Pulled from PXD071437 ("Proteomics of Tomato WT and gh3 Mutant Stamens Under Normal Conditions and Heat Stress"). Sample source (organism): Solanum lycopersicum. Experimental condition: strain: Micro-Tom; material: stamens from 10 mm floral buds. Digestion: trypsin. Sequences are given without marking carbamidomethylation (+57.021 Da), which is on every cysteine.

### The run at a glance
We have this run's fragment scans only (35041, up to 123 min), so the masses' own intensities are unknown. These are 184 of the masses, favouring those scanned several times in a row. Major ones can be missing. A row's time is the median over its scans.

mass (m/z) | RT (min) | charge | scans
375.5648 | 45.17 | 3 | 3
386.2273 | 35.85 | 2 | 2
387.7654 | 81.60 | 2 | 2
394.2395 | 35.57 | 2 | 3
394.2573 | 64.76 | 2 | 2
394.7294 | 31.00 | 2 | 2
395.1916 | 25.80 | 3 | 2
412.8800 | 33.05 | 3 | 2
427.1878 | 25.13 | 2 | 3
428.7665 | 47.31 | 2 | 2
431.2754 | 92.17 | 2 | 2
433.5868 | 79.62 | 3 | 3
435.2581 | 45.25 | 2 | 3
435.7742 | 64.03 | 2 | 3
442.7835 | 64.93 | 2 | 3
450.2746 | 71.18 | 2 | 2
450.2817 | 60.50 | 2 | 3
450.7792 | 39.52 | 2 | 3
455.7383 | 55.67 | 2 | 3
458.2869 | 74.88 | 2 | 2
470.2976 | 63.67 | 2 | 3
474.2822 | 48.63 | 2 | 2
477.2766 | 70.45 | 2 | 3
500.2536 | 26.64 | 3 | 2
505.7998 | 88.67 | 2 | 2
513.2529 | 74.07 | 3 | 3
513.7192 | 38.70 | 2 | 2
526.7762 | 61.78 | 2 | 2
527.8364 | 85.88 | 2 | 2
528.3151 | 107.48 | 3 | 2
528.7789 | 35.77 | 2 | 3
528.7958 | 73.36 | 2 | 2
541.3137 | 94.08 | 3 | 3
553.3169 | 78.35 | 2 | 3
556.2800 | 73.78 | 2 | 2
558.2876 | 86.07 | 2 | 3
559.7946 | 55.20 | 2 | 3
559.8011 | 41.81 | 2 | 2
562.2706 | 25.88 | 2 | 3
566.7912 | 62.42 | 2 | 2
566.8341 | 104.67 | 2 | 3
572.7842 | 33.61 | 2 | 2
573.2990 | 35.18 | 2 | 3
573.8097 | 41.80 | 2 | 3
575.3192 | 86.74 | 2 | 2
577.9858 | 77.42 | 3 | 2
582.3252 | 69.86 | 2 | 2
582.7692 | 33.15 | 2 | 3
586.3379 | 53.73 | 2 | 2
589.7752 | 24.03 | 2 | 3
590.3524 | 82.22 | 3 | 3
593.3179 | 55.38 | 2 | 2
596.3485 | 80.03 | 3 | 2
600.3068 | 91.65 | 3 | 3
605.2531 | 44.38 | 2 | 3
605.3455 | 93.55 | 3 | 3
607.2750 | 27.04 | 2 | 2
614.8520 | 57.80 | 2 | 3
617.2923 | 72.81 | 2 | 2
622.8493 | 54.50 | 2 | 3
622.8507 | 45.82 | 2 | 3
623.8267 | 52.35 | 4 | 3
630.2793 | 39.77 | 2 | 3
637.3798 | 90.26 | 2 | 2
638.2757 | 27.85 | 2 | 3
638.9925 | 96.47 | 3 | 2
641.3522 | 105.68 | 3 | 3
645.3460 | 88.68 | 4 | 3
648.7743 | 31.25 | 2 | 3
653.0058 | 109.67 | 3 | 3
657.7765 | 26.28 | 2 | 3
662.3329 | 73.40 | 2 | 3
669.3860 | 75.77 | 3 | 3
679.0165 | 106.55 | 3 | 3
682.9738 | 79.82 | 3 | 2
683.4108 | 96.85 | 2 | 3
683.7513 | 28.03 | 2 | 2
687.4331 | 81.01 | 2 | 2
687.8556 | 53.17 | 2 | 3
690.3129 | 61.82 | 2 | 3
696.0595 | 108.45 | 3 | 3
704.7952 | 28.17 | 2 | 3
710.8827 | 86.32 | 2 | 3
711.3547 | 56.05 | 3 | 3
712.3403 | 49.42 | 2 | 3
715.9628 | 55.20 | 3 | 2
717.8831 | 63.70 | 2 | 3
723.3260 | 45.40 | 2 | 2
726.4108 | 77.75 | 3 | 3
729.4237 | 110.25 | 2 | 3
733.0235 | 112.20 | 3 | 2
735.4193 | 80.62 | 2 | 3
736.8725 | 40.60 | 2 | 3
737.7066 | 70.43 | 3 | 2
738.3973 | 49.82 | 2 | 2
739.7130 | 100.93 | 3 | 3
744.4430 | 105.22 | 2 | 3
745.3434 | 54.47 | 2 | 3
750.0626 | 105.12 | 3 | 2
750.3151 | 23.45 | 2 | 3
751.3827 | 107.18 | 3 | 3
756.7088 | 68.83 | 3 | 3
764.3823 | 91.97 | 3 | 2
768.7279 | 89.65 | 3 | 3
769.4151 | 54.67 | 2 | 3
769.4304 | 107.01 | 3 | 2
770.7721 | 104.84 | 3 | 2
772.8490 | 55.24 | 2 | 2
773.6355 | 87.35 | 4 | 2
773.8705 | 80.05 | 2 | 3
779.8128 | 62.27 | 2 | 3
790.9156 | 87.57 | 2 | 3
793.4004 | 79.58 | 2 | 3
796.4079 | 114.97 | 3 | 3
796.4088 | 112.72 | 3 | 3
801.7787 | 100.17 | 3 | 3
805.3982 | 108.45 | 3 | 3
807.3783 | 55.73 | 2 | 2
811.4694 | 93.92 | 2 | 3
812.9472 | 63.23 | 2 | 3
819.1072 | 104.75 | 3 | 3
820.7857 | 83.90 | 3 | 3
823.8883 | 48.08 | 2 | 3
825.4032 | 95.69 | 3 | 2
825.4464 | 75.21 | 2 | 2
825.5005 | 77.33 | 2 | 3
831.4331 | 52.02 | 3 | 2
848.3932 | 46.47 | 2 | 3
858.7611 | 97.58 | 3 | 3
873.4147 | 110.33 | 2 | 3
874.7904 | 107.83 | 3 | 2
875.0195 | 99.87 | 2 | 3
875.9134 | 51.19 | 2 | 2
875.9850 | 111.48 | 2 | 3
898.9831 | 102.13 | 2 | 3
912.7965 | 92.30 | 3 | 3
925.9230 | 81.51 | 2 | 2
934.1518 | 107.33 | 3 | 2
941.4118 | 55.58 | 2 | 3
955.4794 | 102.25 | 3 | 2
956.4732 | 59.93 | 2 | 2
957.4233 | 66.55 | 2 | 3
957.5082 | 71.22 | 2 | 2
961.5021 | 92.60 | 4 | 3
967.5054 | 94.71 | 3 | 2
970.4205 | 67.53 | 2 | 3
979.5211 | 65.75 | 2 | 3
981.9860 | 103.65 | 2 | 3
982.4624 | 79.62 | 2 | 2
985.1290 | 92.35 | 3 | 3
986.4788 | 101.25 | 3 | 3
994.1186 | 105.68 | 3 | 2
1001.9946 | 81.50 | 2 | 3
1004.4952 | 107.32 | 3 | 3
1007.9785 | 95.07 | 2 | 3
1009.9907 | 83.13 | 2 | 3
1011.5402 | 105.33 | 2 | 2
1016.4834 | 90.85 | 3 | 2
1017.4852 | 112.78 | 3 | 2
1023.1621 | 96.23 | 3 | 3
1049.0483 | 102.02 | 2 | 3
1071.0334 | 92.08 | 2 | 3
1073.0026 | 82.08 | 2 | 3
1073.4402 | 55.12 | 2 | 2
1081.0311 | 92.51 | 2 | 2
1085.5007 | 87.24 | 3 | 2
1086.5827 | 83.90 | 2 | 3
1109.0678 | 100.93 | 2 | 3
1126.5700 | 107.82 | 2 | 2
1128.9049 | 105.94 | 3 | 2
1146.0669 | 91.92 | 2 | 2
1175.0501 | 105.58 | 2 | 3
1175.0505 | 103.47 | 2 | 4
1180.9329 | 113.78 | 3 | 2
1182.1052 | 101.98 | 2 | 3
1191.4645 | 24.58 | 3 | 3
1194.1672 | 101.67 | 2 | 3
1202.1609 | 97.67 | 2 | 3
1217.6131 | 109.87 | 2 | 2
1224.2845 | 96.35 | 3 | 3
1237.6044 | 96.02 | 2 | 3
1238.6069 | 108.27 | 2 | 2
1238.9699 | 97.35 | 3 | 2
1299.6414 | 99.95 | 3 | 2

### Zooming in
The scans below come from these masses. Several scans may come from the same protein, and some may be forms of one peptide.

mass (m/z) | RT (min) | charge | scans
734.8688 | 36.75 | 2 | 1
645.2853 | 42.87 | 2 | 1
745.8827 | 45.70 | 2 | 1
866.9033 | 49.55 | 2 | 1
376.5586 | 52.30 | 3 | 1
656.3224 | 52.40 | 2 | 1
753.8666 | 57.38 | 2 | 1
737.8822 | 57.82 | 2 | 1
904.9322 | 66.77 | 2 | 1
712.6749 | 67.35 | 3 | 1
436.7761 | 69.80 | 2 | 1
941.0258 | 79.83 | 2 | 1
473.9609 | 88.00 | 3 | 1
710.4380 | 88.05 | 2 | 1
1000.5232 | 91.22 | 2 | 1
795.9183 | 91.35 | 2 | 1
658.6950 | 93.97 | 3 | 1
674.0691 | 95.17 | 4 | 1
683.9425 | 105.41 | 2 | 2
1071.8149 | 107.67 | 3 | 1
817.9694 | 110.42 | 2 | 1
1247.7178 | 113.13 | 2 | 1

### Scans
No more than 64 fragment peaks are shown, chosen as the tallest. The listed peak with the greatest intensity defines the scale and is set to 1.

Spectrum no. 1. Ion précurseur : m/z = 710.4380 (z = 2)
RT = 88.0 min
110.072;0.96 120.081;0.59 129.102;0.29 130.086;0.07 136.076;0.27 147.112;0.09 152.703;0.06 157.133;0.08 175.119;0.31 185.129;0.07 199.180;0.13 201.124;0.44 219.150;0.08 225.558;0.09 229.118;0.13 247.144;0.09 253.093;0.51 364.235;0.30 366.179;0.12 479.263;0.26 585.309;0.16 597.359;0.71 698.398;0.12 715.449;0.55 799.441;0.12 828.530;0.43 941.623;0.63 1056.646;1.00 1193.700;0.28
Best candidate: LLHDLIVQSLLR
Probability: 99%
Alternatives: none
From: a variant or close relative of Translation initiation factor IF-2, mitochondrial (A0A3Q7HU74)
Annotation: immonium H = 110.07 | y1+ = 175.12 | a2+ = 199.18 | internal SL = 201.12 | internal DL = 229.12 | internal HD = 253.09 | b3+ = 364.24 | internal LHD = 366.18 | b4+ = 479.26 | y10++ = 597.36 | y6+ = 715.45 | y7+ = 828.53 | y8+ = 941.62 | y9+ = 1056.65 | y10+ = 1193.70

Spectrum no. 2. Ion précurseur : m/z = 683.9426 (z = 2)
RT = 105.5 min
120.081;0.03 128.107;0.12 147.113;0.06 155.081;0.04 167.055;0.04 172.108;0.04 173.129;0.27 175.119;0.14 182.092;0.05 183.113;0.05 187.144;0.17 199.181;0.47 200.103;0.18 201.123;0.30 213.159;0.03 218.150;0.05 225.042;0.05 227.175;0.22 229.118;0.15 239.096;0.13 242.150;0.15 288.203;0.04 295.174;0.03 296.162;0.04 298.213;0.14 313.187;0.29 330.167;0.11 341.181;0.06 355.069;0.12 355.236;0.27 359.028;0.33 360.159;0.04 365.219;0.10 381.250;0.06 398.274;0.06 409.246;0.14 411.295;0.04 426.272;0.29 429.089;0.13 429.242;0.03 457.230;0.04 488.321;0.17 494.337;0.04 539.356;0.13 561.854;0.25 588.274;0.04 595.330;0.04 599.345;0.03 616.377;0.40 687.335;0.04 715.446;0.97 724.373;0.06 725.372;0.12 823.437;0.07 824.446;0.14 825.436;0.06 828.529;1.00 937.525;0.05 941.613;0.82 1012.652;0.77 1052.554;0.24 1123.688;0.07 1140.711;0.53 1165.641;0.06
Best candidate: LLQALIVQSLLR
Probability: 99%
Alternatives: none
From: Translation initiation factor IF-2, mitochondrial (A0A3Q7HU74)
Annotation: internal QA-CO = 172.11 | y1+ = 175.12 | a2+ = 199.18 | internal QA = 200.10 | internal IV = 213.16 | b2+ = 227.18 | internal LQ = 242.15 | y2+ = 288.20 | internal ALI = 298.21 | internal LQA = 313.19 | b3+ = 355.24 | a4+ = 398.27 | b4-NH3+ = 409.25 | b4+ = 426.27 | y4+ = 488.32 | b5+ = 539.36 | y10-H2O++ = 561.85 | y5-NH3+ = 599.35 | y5+ = 616.38 | y6+ = 715.45 | y7+ = 828.53 | y8+ = 941.61 | y9+ = 1012.65 | y10-NH3+ = 1123.69 | y10+ = 1140.71
Probable co-eluting peptide: VTIDLVEMVFAK, 2+, precursor 682.88. Ions: y1+ = 147.11 | b2+ = 201.12 | y2+ = 218.15 | y3+ = 365.22 | y5+ = 595.33 | y6+ = 724.37 | y7+ = 823.44

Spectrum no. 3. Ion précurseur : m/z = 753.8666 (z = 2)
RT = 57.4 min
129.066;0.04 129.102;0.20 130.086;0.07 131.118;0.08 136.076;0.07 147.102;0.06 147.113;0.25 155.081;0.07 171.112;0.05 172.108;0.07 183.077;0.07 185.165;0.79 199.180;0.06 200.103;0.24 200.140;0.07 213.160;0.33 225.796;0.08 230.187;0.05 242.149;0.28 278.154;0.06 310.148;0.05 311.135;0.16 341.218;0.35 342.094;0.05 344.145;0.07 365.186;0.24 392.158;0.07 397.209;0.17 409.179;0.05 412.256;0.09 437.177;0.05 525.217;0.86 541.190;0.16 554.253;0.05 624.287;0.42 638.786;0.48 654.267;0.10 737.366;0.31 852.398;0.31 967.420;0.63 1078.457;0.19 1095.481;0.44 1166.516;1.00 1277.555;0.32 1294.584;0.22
Best candidate: VLQAQDDLVCSMK
Probability: 99%
Alternatives: none
From: Translation initiation factor IF-2, mitochondrial (A0A3Q7HU74)
Annotation: y1-H2O+ = 129.10 | y1-NH3+ = 130.09 | y1+ = 147.11 | internal QA-CO = 172.11 | a2+ = 185.17 | internal QA = 200.10 | b2+ = 213.16 | internal LQ = 242.15 | y2+ = 278.15 | b3+ = 341.22 | internal DDL = 344.15 | y3+ = 365.19 | b4+ = 412.26 | y4+ = 525.22 | y5+ = 624.29 | y11-H2O++ = 638.79 | y6+ = 737.37 | y7+ = 852.40 | y8+ = 967.42 | y9-NH3+ = 1078.46 | y9+ = 1095.48 | y10+ = 1166.52 | y11-NH3+ = 1277.56 | y11+ = 1294.58

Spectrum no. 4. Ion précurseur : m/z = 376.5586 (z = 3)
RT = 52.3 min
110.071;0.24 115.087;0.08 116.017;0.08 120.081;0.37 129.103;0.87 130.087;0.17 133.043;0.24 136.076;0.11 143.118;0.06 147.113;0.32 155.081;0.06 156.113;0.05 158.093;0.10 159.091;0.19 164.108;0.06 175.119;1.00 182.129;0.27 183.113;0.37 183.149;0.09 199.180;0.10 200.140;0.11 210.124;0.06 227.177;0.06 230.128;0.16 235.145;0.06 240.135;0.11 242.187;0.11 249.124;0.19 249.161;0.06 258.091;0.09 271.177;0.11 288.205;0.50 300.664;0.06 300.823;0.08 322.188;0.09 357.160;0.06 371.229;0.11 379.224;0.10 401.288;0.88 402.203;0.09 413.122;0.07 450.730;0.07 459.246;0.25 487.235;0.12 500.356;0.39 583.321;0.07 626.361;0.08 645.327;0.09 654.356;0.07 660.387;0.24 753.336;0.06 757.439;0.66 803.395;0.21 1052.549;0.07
Best candidate: LKEPCVLLR
Probability: 98%
Alternatives: none
From: a variant or close relative of Translation initiation factor IF-2, mitochondrial (A0A3Q7HU74)
Annotation: immonium C(cam) = 133.04 | y1-NH3+ = 158.09 | y1+ = 175.12 | internal LL-CO = 199.18 | internal LL = 227.18 | b2+ = 242.19 | internal PC = 258.09 | y2-NH3+ = 271.18 | y2+ = 288.21 | internal PCV = 357.16 | b3+ = 371.23 | y6++ = 379.22 | y3+ = 401.29 | y4+ = 500.36 | y5+ = 660.39 | y6+ = 757.44

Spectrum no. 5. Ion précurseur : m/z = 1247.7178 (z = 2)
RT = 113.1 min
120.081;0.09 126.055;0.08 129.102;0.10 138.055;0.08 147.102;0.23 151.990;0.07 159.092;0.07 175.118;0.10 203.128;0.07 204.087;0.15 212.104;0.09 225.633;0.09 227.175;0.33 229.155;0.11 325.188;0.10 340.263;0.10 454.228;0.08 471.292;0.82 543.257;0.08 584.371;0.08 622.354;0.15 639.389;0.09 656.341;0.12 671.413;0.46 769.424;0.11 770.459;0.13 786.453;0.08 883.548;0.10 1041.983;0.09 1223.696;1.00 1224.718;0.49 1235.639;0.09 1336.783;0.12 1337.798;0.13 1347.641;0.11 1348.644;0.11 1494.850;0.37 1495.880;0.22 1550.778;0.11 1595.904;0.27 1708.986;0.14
Best candidate: LILANNFLTGTIPNELVSLPNLK
Probability: 99%
Alternatives: none
From: non-specific serine/threonine protein kinase (A0A3Q7ESS4)
Annotation: immonium F = 120.08 | y1-H2O+ = 129.10 | internal PN = 212.10 | b2+ = 227.18 | internal IPN = 325.19 | b3+ = 340.26 | internal IPNE = 454.23 | y4+ = 471.29 | y5+ = 584.37 | b6-NH3+ = 622.35 | b6+ = 639.39 | y6+ = 671.41 | b7-NH3+ = 769.42 | b7+ = 786.45 | y8+ = 883.55 | y11+ = 1223.70 | y12+ = 1336.78 | y12+ M+1 = 1337.80 | y14+ = 1494.85 | y15+ = 1595.90 | y16+ = 1708.99

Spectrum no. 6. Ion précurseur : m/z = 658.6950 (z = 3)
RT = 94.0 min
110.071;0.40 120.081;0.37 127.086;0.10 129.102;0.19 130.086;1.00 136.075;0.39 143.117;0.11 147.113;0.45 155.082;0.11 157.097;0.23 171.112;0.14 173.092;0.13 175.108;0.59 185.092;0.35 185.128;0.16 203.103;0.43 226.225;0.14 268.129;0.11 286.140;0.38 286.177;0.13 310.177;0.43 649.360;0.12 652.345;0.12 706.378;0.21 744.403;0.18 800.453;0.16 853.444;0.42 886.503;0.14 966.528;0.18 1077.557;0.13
Best candidate: TTTALAIAHQLFGPELYK
Probability: 90%
Alternatives: none
From: AAA+ ATPase domain-containing protein (LOC101268826, A0A3Q7ISG3)
Annotation: immonium H = 110.07 | immonium F = 120.08 | internal GP-CO = 127.09 | y1-H2O+ = 129.10 | y1-NH3+ = 130.09 | immonium Y = 136.08 | y1+ = 147.11 | internal GP = 155.08 | internal TA = 173.09 | a2+ = 175.11 | b2-H2O+ = 185.09 | internal AL = 185.13 | b2+ = 203.10 | b3-H2O+ = 286.14 | internal TAL = 286.18 | y2+ = 310.18 | y5+ = 649.36 | y6+ = 706.38 | y14++ = 800.45 | y7+ = 853.44 | y16++ = 886.50 | y8+ = 966.53 | y9-NH3+ = 1077.56

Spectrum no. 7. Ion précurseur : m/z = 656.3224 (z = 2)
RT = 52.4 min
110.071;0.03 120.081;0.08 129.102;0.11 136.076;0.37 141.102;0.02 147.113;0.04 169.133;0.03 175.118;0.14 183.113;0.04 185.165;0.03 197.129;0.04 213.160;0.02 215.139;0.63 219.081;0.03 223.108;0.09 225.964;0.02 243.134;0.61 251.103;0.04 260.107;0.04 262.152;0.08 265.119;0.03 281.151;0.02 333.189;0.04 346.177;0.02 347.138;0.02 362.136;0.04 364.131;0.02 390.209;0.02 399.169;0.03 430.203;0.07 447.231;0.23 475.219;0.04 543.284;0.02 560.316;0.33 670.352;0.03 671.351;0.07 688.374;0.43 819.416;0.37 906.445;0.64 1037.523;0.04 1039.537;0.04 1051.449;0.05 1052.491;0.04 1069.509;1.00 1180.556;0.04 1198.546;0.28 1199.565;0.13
Best candidate: IEYSMQLNASR
Probability: 99%
Alternatives: none
From: Translation initiation factor IF-2, mitochondrial (A0A3Q7HU74)
Annotation: immonium Y = 136.08 | y1+ = 175.12 | a2+ = 215.14 | internal SM = 219.08 | internal YS-CO = 223.11 | b2+ = 243.13 | internal YS = 251.10 | internal MQ = 260.11 | y2+ = 262.15 | y3+ = 333.19 | internal SMQ = 347.14 | y4-NH3+ = 430.20 | y4+ = 447.23 | b4-H2O+ = 475.22 | y5-NH3+ = 543.28 | y5+ = 560.32 | y6-NH3+ = 671.35 | y6+ = 688.37 | y7+ = 819.42 | y8+ = 906.45 | y9-NH3+ = 1052.49 | y9+ = 1069.51 | y10-H2O+ = 1180.56 | y10+ = 1198.55

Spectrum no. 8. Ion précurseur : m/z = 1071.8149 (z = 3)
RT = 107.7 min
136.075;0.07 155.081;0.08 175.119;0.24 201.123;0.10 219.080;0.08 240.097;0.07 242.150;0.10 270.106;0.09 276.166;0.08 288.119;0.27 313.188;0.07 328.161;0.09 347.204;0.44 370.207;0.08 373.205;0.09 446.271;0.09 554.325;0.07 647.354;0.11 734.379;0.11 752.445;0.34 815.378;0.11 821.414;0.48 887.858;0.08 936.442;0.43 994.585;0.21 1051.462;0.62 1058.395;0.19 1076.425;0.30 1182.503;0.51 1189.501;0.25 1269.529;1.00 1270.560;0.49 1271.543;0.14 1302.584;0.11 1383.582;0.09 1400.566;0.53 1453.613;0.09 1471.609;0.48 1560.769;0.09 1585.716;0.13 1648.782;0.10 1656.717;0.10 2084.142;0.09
Best candidate: ATDLMDDENALLQQALAMSMDDSSSNVATR
Probability: 99%
Alternatives: none
From: 26S proteasome non-ATPase regulatory subunit 4 homolog (LOC101263071, A0A3Q7F6N7)
Annotation: b2-H2O+ = 155.08 | y1+ = 175.12 | internal MS = 219.08 | internal LQ = 242.15 | b3-H2O+ = 270.11 | y2+ = 276.17 | b3+ = 288.12 | internal QAL = 313.19 | internal QQA = 328.16 | y3+ = 347.20 | internal LQQ = 370.21 | y4+ = 446.27 | y7+ = 734.38 | y8+ = 821.41 | y9+ = 936.44 | y10+ = 1051.46 | b10+ = 1076.43 | y11+ = 1182.50 | b11+ = 1189.50 | y12+ = 1269.53 | b12+ = 1302.58 | y13+ = 1400.57 | y14-H2O+ = 1453.61 | y14+ = 1471.61

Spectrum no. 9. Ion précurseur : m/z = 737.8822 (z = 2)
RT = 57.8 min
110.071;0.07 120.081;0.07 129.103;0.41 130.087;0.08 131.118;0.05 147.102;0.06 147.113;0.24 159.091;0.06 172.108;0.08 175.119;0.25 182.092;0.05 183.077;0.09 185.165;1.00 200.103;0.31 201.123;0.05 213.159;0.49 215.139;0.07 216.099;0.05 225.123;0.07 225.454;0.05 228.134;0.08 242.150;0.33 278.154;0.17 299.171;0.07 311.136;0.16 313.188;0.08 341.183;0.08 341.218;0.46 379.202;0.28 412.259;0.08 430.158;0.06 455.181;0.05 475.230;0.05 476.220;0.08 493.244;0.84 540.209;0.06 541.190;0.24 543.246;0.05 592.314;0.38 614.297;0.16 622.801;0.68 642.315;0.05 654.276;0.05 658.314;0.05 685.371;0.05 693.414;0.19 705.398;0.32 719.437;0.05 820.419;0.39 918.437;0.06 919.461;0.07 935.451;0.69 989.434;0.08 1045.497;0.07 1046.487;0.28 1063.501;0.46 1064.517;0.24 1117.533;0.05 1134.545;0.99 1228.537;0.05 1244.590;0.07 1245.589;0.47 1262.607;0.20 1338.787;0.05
Best candidate: VLQAQDDLVNTMK
Probability: 99%
Alternatives: none
From: a variant or close relative of Translation initiation factor IF-2, mitochondrial (A0A3Q7HU74)
Annotation: y1-H2O+ = 129.10 | y1-NH3+ = 130.09 | y1+ = 147.11 | internal QA-CO = 172.11 | a2+ = 185.17 | internal QA = 200.10 | b2+ = 213.16 | internal NT = 216.10 | internal LQ = 242.15 | y2+ = 278.15 | internal LQA = 313.19 | b3+ = 341.22 | y3+ = 379.20 | b4+ = 412.26 | internal AQDD = 430.16 | y4-H2O+ = 475.23 | y4-NH3+ = 476.22 | y4+ = 493.24 | y5+ = 592.31 | y11-H2O++ = 622.80 | y6+ = 705.40 | y7+ = 820.42 | y8+ = 935.45 | y9-H2O+ = 1045.50 | y9-NH3+ = 1046.49 | y9+ = 1063.50 | y10-NH3+ = 1117.53 | y10+ = 1134.55 | y11-H2O+ = 1244.59 | y11-NH3+ = 1245.59 | y11+ = 1262.61

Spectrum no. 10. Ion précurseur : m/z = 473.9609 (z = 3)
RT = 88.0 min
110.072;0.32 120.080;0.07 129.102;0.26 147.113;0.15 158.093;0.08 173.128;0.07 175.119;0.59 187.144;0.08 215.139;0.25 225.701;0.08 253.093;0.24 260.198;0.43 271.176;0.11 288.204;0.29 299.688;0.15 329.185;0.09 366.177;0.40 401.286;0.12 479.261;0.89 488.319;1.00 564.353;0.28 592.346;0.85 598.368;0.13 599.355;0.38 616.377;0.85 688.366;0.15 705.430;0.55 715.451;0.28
Same neutral mass as scan 1, in a different charge state and at about the same time. Shared peaks include scan 1's b4+, y1+ and y6+.
Best candidate: LLHDLIVQSLLR
Probability: 99%
Alternatives: none
From: a variant or close relative of Translation initiation factor IF-2, mitochondrial (A0A3Q7HU74)
Annotation: immonium H = 110.07 | y1-NH3+ = 158.09 | y1+ = 175.12 | internal HD = 253.09 | y2-NH3+ = 271.18 | y2+ = 288.20 | y5-H2O++ = 299.69 | internal QSL = 329.19 | internal LHD = 366.18 | y3+ = 401.29 | b4+ = 479.26 | y4+ = 488.32 | a5+ = 564.35 | b5+ = 592.35 | y5-H2O+ = 598.37 | y5-NH3+ = 599.36 | y5+ = 616.38 | b6+ = 705.43 | y6+ = 715.45

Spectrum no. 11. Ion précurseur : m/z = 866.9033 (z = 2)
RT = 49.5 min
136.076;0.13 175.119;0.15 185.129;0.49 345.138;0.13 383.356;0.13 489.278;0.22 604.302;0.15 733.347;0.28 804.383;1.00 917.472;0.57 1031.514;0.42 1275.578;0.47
Best candidate: LASDADENLAEDVQSR
Probability: 99%
Alternatives: none
From: CP-type G domain-containing protein (A0A3Q7J149)
Annotation: y1+ = 175.12 | b2+ = 185.13 | internal ASDA = 345.14 | y4+ = 489.28 | y5+ = 604.30 | y6+ = 733.35 | y7+ = 804.38 | y8+ = 917.47 | y9+ = 1031.51 | y11+ = 1275.58

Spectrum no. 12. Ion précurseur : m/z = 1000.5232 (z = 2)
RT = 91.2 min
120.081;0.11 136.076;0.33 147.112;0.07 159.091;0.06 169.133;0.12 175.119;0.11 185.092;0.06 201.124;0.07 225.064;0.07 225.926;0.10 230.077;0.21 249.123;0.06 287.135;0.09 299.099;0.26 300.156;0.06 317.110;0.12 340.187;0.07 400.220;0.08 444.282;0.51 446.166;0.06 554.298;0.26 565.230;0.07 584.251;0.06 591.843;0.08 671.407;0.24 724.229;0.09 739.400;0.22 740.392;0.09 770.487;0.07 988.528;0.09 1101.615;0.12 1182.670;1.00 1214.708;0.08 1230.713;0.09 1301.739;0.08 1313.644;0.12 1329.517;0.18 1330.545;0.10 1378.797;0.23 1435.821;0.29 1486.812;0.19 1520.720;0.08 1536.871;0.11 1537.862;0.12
Best candidate: DNSFTGPVPDSLVNLPSLK
Probability: 99%
Alternatives: none
From: non-specific serine/threonine protein kinase (A0A3Q7ESS4)
Annotation: immonium F = 120.08 | y1+ = 147.11 | internal PS = 185.09 | internal SL = 201.12 | b2+ = 230.08 | internal FT = 249.12 | b3-H2O+ = 299.10 | b3+ = 317.11 | y4+ = 444.28 | b4-H2O+ = 446.17 | b5+ = 565.23 | y11++ = 591.84 | y6+ = 671.41 | y7+ = 770.49 | y11+ = 1182.67 | y13+ = 1378.80 | y14+ = 1435.82 | y15+ = 1536.87 | y15+ M+1 = 1537.86

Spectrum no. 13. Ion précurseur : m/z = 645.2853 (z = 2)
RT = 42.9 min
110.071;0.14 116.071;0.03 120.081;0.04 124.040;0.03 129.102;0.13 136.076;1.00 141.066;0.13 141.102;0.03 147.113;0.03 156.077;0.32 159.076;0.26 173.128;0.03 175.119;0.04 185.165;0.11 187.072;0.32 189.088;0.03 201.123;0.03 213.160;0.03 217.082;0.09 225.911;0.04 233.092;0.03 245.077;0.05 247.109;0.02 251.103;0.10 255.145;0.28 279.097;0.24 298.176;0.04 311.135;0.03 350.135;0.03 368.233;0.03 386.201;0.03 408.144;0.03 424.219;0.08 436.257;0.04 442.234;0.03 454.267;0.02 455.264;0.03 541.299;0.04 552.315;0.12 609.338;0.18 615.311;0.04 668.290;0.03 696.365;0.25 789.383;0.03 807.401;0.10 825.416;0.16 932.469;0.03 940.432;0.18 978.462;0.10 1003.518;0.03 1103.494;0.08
Best candidate: not identified

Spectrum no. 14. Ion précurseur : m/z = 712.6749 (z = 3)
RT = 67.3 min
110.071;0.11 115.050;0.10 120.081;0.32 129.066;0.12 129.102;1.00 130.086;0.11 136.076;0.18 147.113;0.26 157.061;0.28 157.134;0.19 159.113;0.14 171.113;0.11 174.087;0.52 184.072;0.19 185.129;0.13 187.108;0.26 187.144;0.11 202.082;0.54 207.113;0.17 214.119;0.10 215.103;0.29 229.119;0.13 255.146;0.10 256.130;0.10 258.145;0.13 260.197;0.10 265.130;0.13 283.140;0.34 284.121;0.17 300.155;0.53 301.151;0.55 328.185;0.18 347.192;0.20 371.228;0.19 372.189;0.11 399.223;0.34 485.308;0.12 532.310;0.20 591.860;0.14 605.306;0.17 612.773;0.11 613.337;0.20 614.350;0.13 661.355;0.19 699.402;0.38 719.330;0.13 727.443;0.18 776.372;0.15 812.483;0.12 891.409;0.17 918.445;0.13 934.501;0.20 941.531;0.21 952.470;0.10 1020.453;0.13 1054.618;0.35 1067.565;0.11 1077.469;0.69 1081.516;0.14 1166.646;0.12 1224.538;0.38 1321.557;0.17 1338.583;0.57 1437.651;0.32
Best candidate: NSVALDVVNFGEDDEGKAEK
Probability: 99%
Alternatives: none
From: 26S proteasome non-ATPase regulatory subunit 4 homolog (LOC101263071, A0A3Q7F6N7)
Annotation: immonium F = 120.08 | y1-H2O+ = 129.10 | y1-NH3+ = 130.09 | y1+ = 147.11 | internal AL-CO = 157.13 | internal SV-CO = 159.11 | internal VA = 171.11 | a2+ = 174.09 | b2-H2O+ = 184.07 | internal AL = 185.13 | internal SV = 187.11 | b2+ = 202.08 | internal VN = 214.12 | internal DV = 215.10 | internal LD = 229.12 | y2-H2O+ = 258.15 | b3-H2O+ = 283.14 | b3-NH3+ = 284.12 | internal ALD = 300.16 | b3+ = 301.15 | internal LDV = 328.19 | y3+ = 347.19 | internal SVAL = 371.23 | b4+ = 372.19 | internal VALD = 399.22 | y5+ = 532.31 | y11++ = 612.77 | y6+ = 661.36 | y13++ = 719.33 | y7+ = 776.37 | y8+ = 891.41 | y17++ = 918.45 | y9+ = 1020.45 | y10+ = 1077.47 | y11+ = 1224.54 | y12-NH3+ = 1321.56 | y12+ = 1338.58 | y13+ = 1437.65

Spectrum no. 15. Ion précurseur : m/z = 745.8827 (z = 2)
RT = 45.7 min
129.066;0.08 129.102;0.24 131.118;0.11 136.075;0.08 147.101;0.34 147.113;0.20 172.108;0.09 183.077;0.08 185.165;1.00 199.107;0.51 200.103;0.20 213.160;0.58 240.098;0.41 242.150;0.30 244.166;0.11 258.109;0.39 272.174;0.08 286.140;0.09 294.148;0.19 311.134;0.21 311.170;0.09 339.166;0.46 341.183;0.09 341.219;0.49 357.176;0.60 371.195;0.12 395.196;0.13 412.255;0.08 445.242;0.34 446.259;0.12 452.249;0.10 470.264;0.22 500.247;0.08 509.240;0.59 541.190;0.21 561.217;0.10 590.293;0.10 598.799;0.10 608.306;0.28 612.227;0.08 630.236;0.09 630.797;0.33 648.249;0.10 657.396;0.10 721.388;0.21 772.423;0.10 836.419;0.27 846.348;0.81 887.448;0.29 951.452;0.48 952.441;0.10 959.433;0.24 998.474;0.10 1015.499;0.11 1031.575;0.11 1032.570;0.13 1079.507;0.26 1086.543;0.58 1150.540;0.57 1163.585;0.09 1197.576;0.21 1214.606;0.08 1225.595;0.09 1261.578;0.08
Relative to scan 9, this peptide measures about 16.00 Da heavier. The peaks in common include that scan's b2+, b3+, b4+ and y1+. Shifted by that mass: that scan's y2+ to 294.15, y3+ to 395.20, y4+ to 509.24, y5+ to 608.31, y6+ to 721.39.
Best candidate: VLQAQDDLVNTM(ox)K
Probability: 99%
Alternatives: none
From: a variant or close relative of Translation initiation factor IF-2, mitochondrial (A0A3Q7HU74)
Annotation: y1-H2O+ = 129.10 | y1+ = 147.11 | a2+ = 185.17 | b2+ = 213.16 | y2+ = 294.15 | b3+ = 341.22 | y3+ = 395.20 | b4+ = 412.26 | y4-CH4SO+ = 445.24 | y4+ = 509.24 | y5-H2O+ = 590.29 | y5+ = 608.31 | y11-H2O++ = 630.80 | y6-CH4SO+ = 657.40 | y6+ = 721.39 | y7-CH4SO+ = 772.42 | y7+ = 836.42 | y8-CH4SO+ = 887.45 | y8+ = 951.45 | y9-CH4SO+ = 1015.50 | y9+ = 1079.51 | y10-CH4SO+ = 1086.54 | y10+ = 1150.54 | y11-CH4SO+ = 1214.61 | y11-NH3+ = 1261.58

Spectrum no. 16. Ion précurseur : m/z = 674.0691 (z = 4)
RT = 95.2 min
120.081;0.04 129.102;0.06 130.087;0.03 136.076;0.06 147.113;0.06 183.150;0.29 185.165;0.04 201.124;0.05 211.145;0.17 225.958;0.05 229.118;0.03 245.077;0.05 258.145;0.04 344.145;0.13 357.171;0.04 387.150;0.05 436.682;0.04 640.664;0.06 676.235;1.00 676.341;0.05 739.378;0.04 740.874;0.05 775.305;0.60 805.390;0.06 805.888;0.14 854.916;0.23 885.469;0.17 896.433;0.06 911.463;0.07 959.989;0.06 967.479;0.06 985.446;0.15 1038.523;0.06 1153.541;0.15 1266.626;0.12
Best candidate: CREDDVPLVEDVLDAAKEEYAEK
Probability: 99%
Alternatives: none
From: Translation initiation factor IF-2, mitochondrial (A0A3Q7HU74)
Annotation: y1-H2O+ = 129.10 | y1-NH3+ = 130.09 | immonium Y = 136.08 | y1+ = 147.11 | internal PL-CO = 183.15 | internal VE-CO = 201.12 | internal PL = 211.15 | internal VE = 229.12 | internal ED = 245.08 | y2-H2O+ = 258.15 | internal VED = 344.15 | b7++ = 436.68 | b5+ = 676.24 | y13++ = 740.87 | b6+ = 775.31 | y14++ = 805.39 | y15++ = 854.92 | y7+ = 896.43 | y16++ = 911.46 | y17++ = 959.99 | y8+ = 967.48 | b8+ = 985.45 | y9+ = 1038.52 | y10+ = 1153.54 | y11+ = 1266.63

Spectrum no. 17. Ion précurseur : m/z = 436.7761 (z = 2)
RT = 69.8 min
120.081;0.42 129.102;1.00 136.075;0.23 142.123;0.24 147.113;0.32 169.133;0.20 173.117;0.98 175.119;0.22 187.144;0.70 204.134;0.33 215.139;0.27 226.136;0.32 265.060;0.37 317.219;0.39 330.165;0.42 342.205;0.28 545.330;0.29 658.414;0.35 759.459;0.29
Best candidate: LTLDIIGK
Probability: 99%
Alternatives: none
From: Cytochrome P450-type monooxygenase 97A29 (CYP97A29, D2CV80)
Annotation: y1-H2O+ = 129.10 | y1+ = 147.11 | a2+ = 187.14 | y2+ = 204.13 | b2+ = 215.14 | y3+ = 317.22 | internal TLD = 330.17 | internal LDI = 342.21 | y5+ = 545.33 | y6+ = 658.41 | y7+ = 759.46

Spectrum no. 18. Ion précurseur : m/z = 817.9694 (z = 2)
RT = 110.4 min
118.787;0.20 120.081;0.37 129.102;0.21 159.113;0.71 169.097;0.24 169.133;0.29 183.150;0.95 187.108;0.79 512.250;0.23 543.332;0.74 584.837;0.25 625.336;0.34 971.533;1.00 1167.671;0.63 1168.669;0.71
Best candidate: SVAPIPVWELPIWK
Probability: 90%
Alternatives: none
From: Cytochrome P450-type monooxygenase 97A29 (CYP97A29, D2CV80)
Annotation: y1-H2O+ = 129.10 | a2+ = 159.11 | b2-H2O+ = 169.10 | b2+ = 187.11 | internal PVWE = 512.25 | y4+ = 543.33 | internal PVWEL = 625.34 | y7+ = 971.53 | y9+ = 1167.67 | y9+ M+1 = 1168.67

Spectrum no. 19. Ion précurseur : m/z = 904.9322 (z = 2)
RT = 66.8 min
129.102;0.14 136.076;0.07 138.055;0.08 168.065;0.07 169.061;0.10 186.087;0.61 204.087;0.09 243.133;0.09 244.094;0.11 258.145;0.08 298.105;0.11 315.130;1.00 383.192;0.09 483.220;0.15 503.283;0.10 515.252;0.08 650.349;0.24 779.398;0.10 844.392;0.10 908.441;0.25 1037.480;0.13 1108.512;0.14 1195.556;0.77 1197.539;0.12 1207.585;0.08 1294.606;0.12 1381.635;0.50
Best candidate: ANEISVSAEEEFNIEK
Probability: 99%
Alternatives: none
From: Translation initiation factor IF-2, mitochondrial (A0A3Q7HU74)
Annotation: y1-H2O+ = 129.10 | b2-NH3+ = 169.06 | b2+ = 186.09 | internal EI = 243.13 | internal NE = 244.09 | y2-H2O+ = 258.15 | b3-NH3+ = 298.11 | b3+ = 315.13 | y4+ = 503.28 | b5+ = 515.25 | y5+ = 650.35 | y6+ = 779.40 | y7+ = 908.44 | y8+ = 1037.48 | y9+ = 1108.51 | y10+ = 1195.56 | y11+ = 1294.61 | y12+ = 1381.64

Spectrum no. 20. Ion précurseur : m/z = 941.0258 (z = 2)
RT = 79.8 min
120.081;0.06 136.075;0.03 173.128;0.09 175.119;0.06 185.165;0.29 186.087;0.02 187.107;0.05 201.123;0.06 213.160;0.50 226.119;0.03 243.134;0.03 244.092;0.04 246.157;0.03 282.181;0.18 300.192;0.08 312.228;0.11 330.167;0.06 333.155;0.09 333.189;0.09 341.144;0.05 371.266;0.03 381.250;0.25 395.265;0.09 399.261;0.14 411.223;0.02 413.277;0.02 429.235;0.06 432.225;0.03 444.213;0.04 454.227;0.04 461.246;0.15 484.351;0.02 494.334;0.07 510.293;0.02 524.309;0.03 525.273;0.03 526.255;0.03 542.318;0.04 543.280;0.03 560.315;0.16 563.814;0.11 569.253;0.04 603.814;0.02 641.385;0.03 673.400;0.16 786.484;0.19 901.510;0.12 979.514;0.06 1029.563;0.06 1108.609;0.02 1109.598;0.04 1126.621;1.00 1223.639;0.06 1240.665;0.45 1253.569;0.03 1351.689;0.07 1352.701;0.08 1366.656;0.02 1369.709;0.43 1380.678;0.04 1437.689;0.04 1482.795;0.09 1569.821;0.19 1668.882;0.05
Best candidate: VIVSIENPQDIIVQSAR
Probability: 90%
Alternatives: none
Annotation: internal SI-CO = 173.13 | y1+ = 175.12 | a2+ = 185.17 | internal VS = 187.11 | internal SI = 201.12 | b2+ = 213.16 | internal PQ = 226.12 | internal IE = 243.13 | internal EN = 244.09 | y2+ = 246.16 | internal IVS-H2O = 282.18 | internal IVS = 300.19 | b3+ = 312.23 | internal SIE = 330.17 | y3+ = 333.19 | internal ENP = 341.14 | a4+ = 371.27 | b4-H2O+ = 381.25 | b4+ = 399.26 | internal IVSI = 413.28 | internal VSIE = 429.24 | internal IENP = 454.23 | y4+ = 461.25 | b5-H2O+ = 494.33 | y5+ = 560.32 | y10++ = 563.81 | b6+ = 641.39 | y6+ = 673.40 | y7+ = 786.48 | y8+ = 901.51 | y9+ = 1029.56 | y10-H2O+ = 1108.61 | y10-NH3+ = 1109.60 | y10+ = 1126.62 | y11-NH3+ = 1223.64 | y11+ = 1240.67 | y12-H2O+ = 1351.69 | y12-H2O+ M+1 = 1352.70 | y12+ = 1369.71 | y13+ = 1482.80 | y14+ = 1569.82 | y15+ = 1668.88

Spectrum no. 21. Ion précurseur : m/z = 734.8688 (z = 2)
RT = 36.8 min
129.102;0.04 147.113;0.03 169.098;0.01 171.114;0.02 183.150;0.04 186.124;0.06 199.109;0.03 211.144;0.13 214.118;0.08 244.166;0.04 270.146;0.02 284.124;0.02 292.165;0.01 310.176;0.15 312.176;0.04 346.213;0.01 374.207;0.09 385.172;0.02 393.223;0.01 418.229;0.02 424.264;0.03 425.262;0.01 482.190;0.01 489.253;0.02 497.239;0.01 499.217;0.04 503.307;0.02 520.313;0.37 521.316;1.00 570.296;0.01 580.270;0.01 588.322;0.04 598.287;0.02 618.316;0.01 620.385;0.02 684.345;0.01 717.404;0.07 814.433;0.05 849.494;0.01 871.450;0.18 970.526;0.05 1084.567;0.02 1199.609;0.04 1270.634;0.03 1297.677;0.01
Best candidate: TPADNVGPVAESSPK
Probability: 99%
Alternatives: none
From: Uncharacterized protein (LOC101250046, A0A3Q7EGB9)
Annotation: y1-H2O+ = 129.10 | y1+ = 147.11 | a2+ = 171.11 | b2+ = 199.11 | y2+ = 244.17 | b3+ = 270.15 | internal PAD = 284.12 | b4+ = 385.17 | y4+ = 418.23 | b5-NH3+ = 482.19 | internal PADNV = 497.24 | b5+ = 499.22 | b6-H2O+ = 580.27 | b6+ = 598.29 | y6+ = 618.32 | y14++ = 684.35 | y8+ = 814.43 | y9+ = 871.45 | y10+ = 970.53 | y11+ = 1084.57 | y12+ = 1199.61 | y13+ = 1270.63

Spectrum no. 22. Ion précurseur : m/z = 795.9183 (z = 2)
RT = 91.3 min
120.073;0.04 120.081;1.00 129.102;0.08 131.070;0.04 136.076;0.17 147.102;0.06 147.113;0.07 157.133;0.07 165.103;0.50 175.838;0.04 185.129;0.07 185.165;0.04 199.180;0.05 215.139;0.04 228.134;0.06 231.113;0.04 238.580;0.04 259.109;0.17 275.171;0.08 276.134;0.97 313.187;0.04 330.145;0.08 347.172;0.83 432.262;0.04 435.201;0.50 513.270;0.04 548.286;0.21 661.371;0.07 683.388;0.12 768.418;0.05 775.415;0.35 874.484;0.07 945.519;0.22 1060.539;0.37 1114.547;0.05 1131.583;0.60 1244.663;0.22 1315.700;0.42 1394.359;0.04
Best candidate: FQALADAVNLICGAK
Probability: 99%
Alternatives: none
From: 26S proteasome non-ATPase regulatory subunit 4 homolog (LOC101263071, A0A3Q7F6N7)
Annotation: immonium F = 120.08 | y1-H2O+ = 129.10 | y1+ = 147.11 | internal AL-CO = 157.13 | internal AL = 185.13 | internal NL = 228.13 | b2-NH3+ = 259.11 | y3+ = 275.17 | b2+ = 276.13 | internal QAL = 313.19 | b3-NH3+ = 330.15 | b3+ = 347.17 | y4+ = 435.20 | y5+ = 548.29 | y6+ = 661.37 | y7+ = 775.42 | y8+ = 874.48 | y9+ = 945.52 | y10+ = 1060.54 | y11-NH3+ = 1114.55 | y11+ = 1131.58 | y12+ = 1244.66 | y13+ = 1315.70

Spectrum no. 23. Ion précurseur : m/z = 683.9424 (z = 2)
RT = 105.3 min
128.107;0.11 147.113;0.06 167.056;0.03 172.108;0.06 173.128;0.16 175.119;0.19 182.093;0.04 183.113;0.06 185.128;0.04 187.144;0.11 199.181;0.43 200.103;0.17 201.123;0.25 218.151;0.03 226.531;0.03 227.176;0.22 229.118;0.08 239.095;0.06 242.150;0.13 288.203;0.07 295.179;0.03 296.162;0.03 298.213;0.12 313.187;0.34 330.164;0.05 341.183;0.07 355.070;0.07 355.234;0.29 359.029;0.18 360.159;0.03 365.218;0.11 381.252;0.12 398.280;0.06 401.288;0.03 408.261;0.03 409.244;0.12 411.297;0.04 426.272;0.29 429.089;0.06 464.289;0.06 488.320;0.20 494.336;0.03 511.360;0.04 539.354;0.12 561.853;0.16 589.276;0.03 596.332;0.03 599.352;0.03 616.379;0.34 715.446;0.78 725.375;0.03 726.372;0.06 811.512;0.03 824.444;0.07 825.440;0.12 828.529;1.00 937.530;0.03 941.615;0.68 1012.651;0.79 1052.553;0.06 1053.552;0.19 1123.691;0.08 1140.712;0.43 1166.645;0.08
The same precursor as scan 2 and at about the same time. Shared peaks include that scan's y2+, y4+, y5+, y6+, y7+, y8+, y9+ and y10+.
Best candidate: LLQALIVQSLLR
Probability: 99%
Alternatives: none
From: Translation initiation factor IF-2, mitochondrial (A0A3Q7HU74)
Annotation: internal QA-CO = 172.11 | internal SL-CO = 173.13 | y1+ = 175.12 | internal SL-H2O = 183.11 | internal AL = 185.13 | a2+ = 199.18 | internal QA = 200.10 | internal SL = 201.12 | b2+ = 227.18 | internal LQ = 242.15 | y2+ = 288.20 | internal ALI = 298.21 | internal LQA = 313.19 | b3+ = 355.23 | y3+ = 401.29 | b4-H2O+ = 408.26 | b4-NH3+ = 409.24 | b4+ = 426.27 | y4+ = 488.32 | a5+ = 511.36 | b5+ = 539.35 | y10-H2O++ = 561.85 | y5-NH3+ = 599.35 | y5+ = 616.38 | y6+ = 715.45 | y7-NH3+ = 811.51 | y7+ = 828.53 | y8+ = 941.62 | y9+ = 1012.65 | y10-NH3+ = 1123.69 | y10+ = 1140.71

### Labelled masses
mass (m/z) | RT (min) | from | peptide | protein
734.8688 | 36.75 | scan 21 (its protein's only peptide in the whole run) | TPADNVGPVAESSPK | Uncharacterized protein (A0A3Q7EGB9) (rests on one peptide)
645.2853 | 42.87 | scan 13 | no label | -
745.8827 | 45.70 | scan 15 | VLQAQDDLVNTM(ox)K | a variant or close relative of Translation initiation factor IF-2, mitochondrial (A0A3Q7HU74)
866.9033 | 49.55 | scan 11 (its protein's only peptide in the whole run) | LASDADENLAEDVQSR | CP-type G domain-containing protein (A0A3Q7J149) (rests on one peptide)
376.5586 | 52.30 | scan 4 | LKEPCVLLR | a variant or close relative of Translation initiation factor IF-2, mitochondrial (A0A3Q7HU74)
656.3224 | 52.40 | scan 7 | IEYSMQLNASR | Translation initiation factor IF-2, mitochondrial (A0A3Q7HU74)
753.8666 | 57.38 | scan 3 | VLQAQDDLVCSMK | Translation initiation factor IF-2, mitochondrial (A0A3Q7HU74)
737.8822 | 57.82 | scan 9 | VLQAQDDLVNTMK | a variant or close relative of Translation initiation factor IF-2, mitochondrial (A0A3Q7HU74)
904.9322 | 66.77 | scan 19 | ANEISVSAEEEFNIEK | Translation initiation factor IF-2, mitochondrial (A0A3Q7HU74)
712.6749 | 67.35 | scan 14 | NSVALDVVNFGEDDEGKAEK | 26S proteasome non-ATPase regulatory subunit 4 homolog (A0A3Q7F6N7)
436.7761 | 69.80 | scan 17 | LTLDIIGK | CYP97A29
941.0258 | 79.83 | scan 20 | VIVSIENPQDIIVQSAR | -
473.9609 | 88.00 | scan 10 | LLHDLIVQSLLR | a variant or close relative of Translation initiation factor IF-2, mitochondrial (A0A3Q7HU74)
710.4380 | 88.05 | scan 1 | LLHDLIVQSLLR | a variant or close relative of Translation initiation factor IF-2, mitochondrial (A0A3Q7HU74)
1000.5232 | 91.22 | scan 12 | DNSFTGPVPDSLVNLPSLK | non-specific serine/threonine protein kinase (A0A3Q7ESS4)
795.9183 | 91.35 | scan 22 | FQALADAVNLICGAK | 26S proteasome non-ATPase regulatory subunit 4 homolog (A0A3Q7F6N7)
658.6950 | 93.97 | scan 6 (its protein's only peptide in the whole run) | TTTALAIAHQLFGPELYK | AAA+ ATPase domain-containing protein (A0A3Q7ISG3) (rests on one peptide)
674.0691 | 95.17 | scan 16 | CREDDVPLVEDVLDAAKEEYAEK | Translation initiation factor IF-2, mitochondrial (A0A3Q7HU74)
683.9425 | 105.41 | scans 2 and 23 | LLQALIVQSLLR | Translation initiation factor IF-2, mitochondrial (A0A3Q7HU74)
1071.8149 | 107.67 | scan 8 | ATDLMDDENALLQQALAMSMDDSSSNVATR | 26S proteasome non-ATPase regulatory subunit 4 homolog (A0A3Q7F6N7)
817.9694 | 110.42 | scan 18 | SVAPIPVWELPIWK | CYP97A29
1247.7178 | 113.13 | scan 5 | LILANNFLTGTIPNELVSLPNLK | non-specific serine/threonine protein kinase (A0A3Q7ESS4)

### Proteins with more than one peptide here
- Scans 1, 2, 3, 4, 7, 9, 10, 15, 16, 19 and 23: 8 peptides of Translation initiation factor IF-2, mitochondrial (A0A3Q7HU74) or of its close relatives.
- Scans 5 and 12: 2 peptides of non-specific serine/threonine protein kinase (A0A3Q7ESS4). These scans cover residues 710-728 and 837-859 of its 1380 residues.
- Scans 8, 14 and 22: 3 peptides of 26S proteasome non-ATPase regulatory subunit 4 homolog (LOC101263071, A0A3Q7F6N7). These scans cover residues 26-40, 135-154 and 285-314 of its 403 residues.
- Scans 17 and 18: 2 peptides of Cytochrome P450-type monooxygenase 97A29 (CYP97A29, D2CV80). These scans cover residues 251-258 and 289-302 of its 605 residues.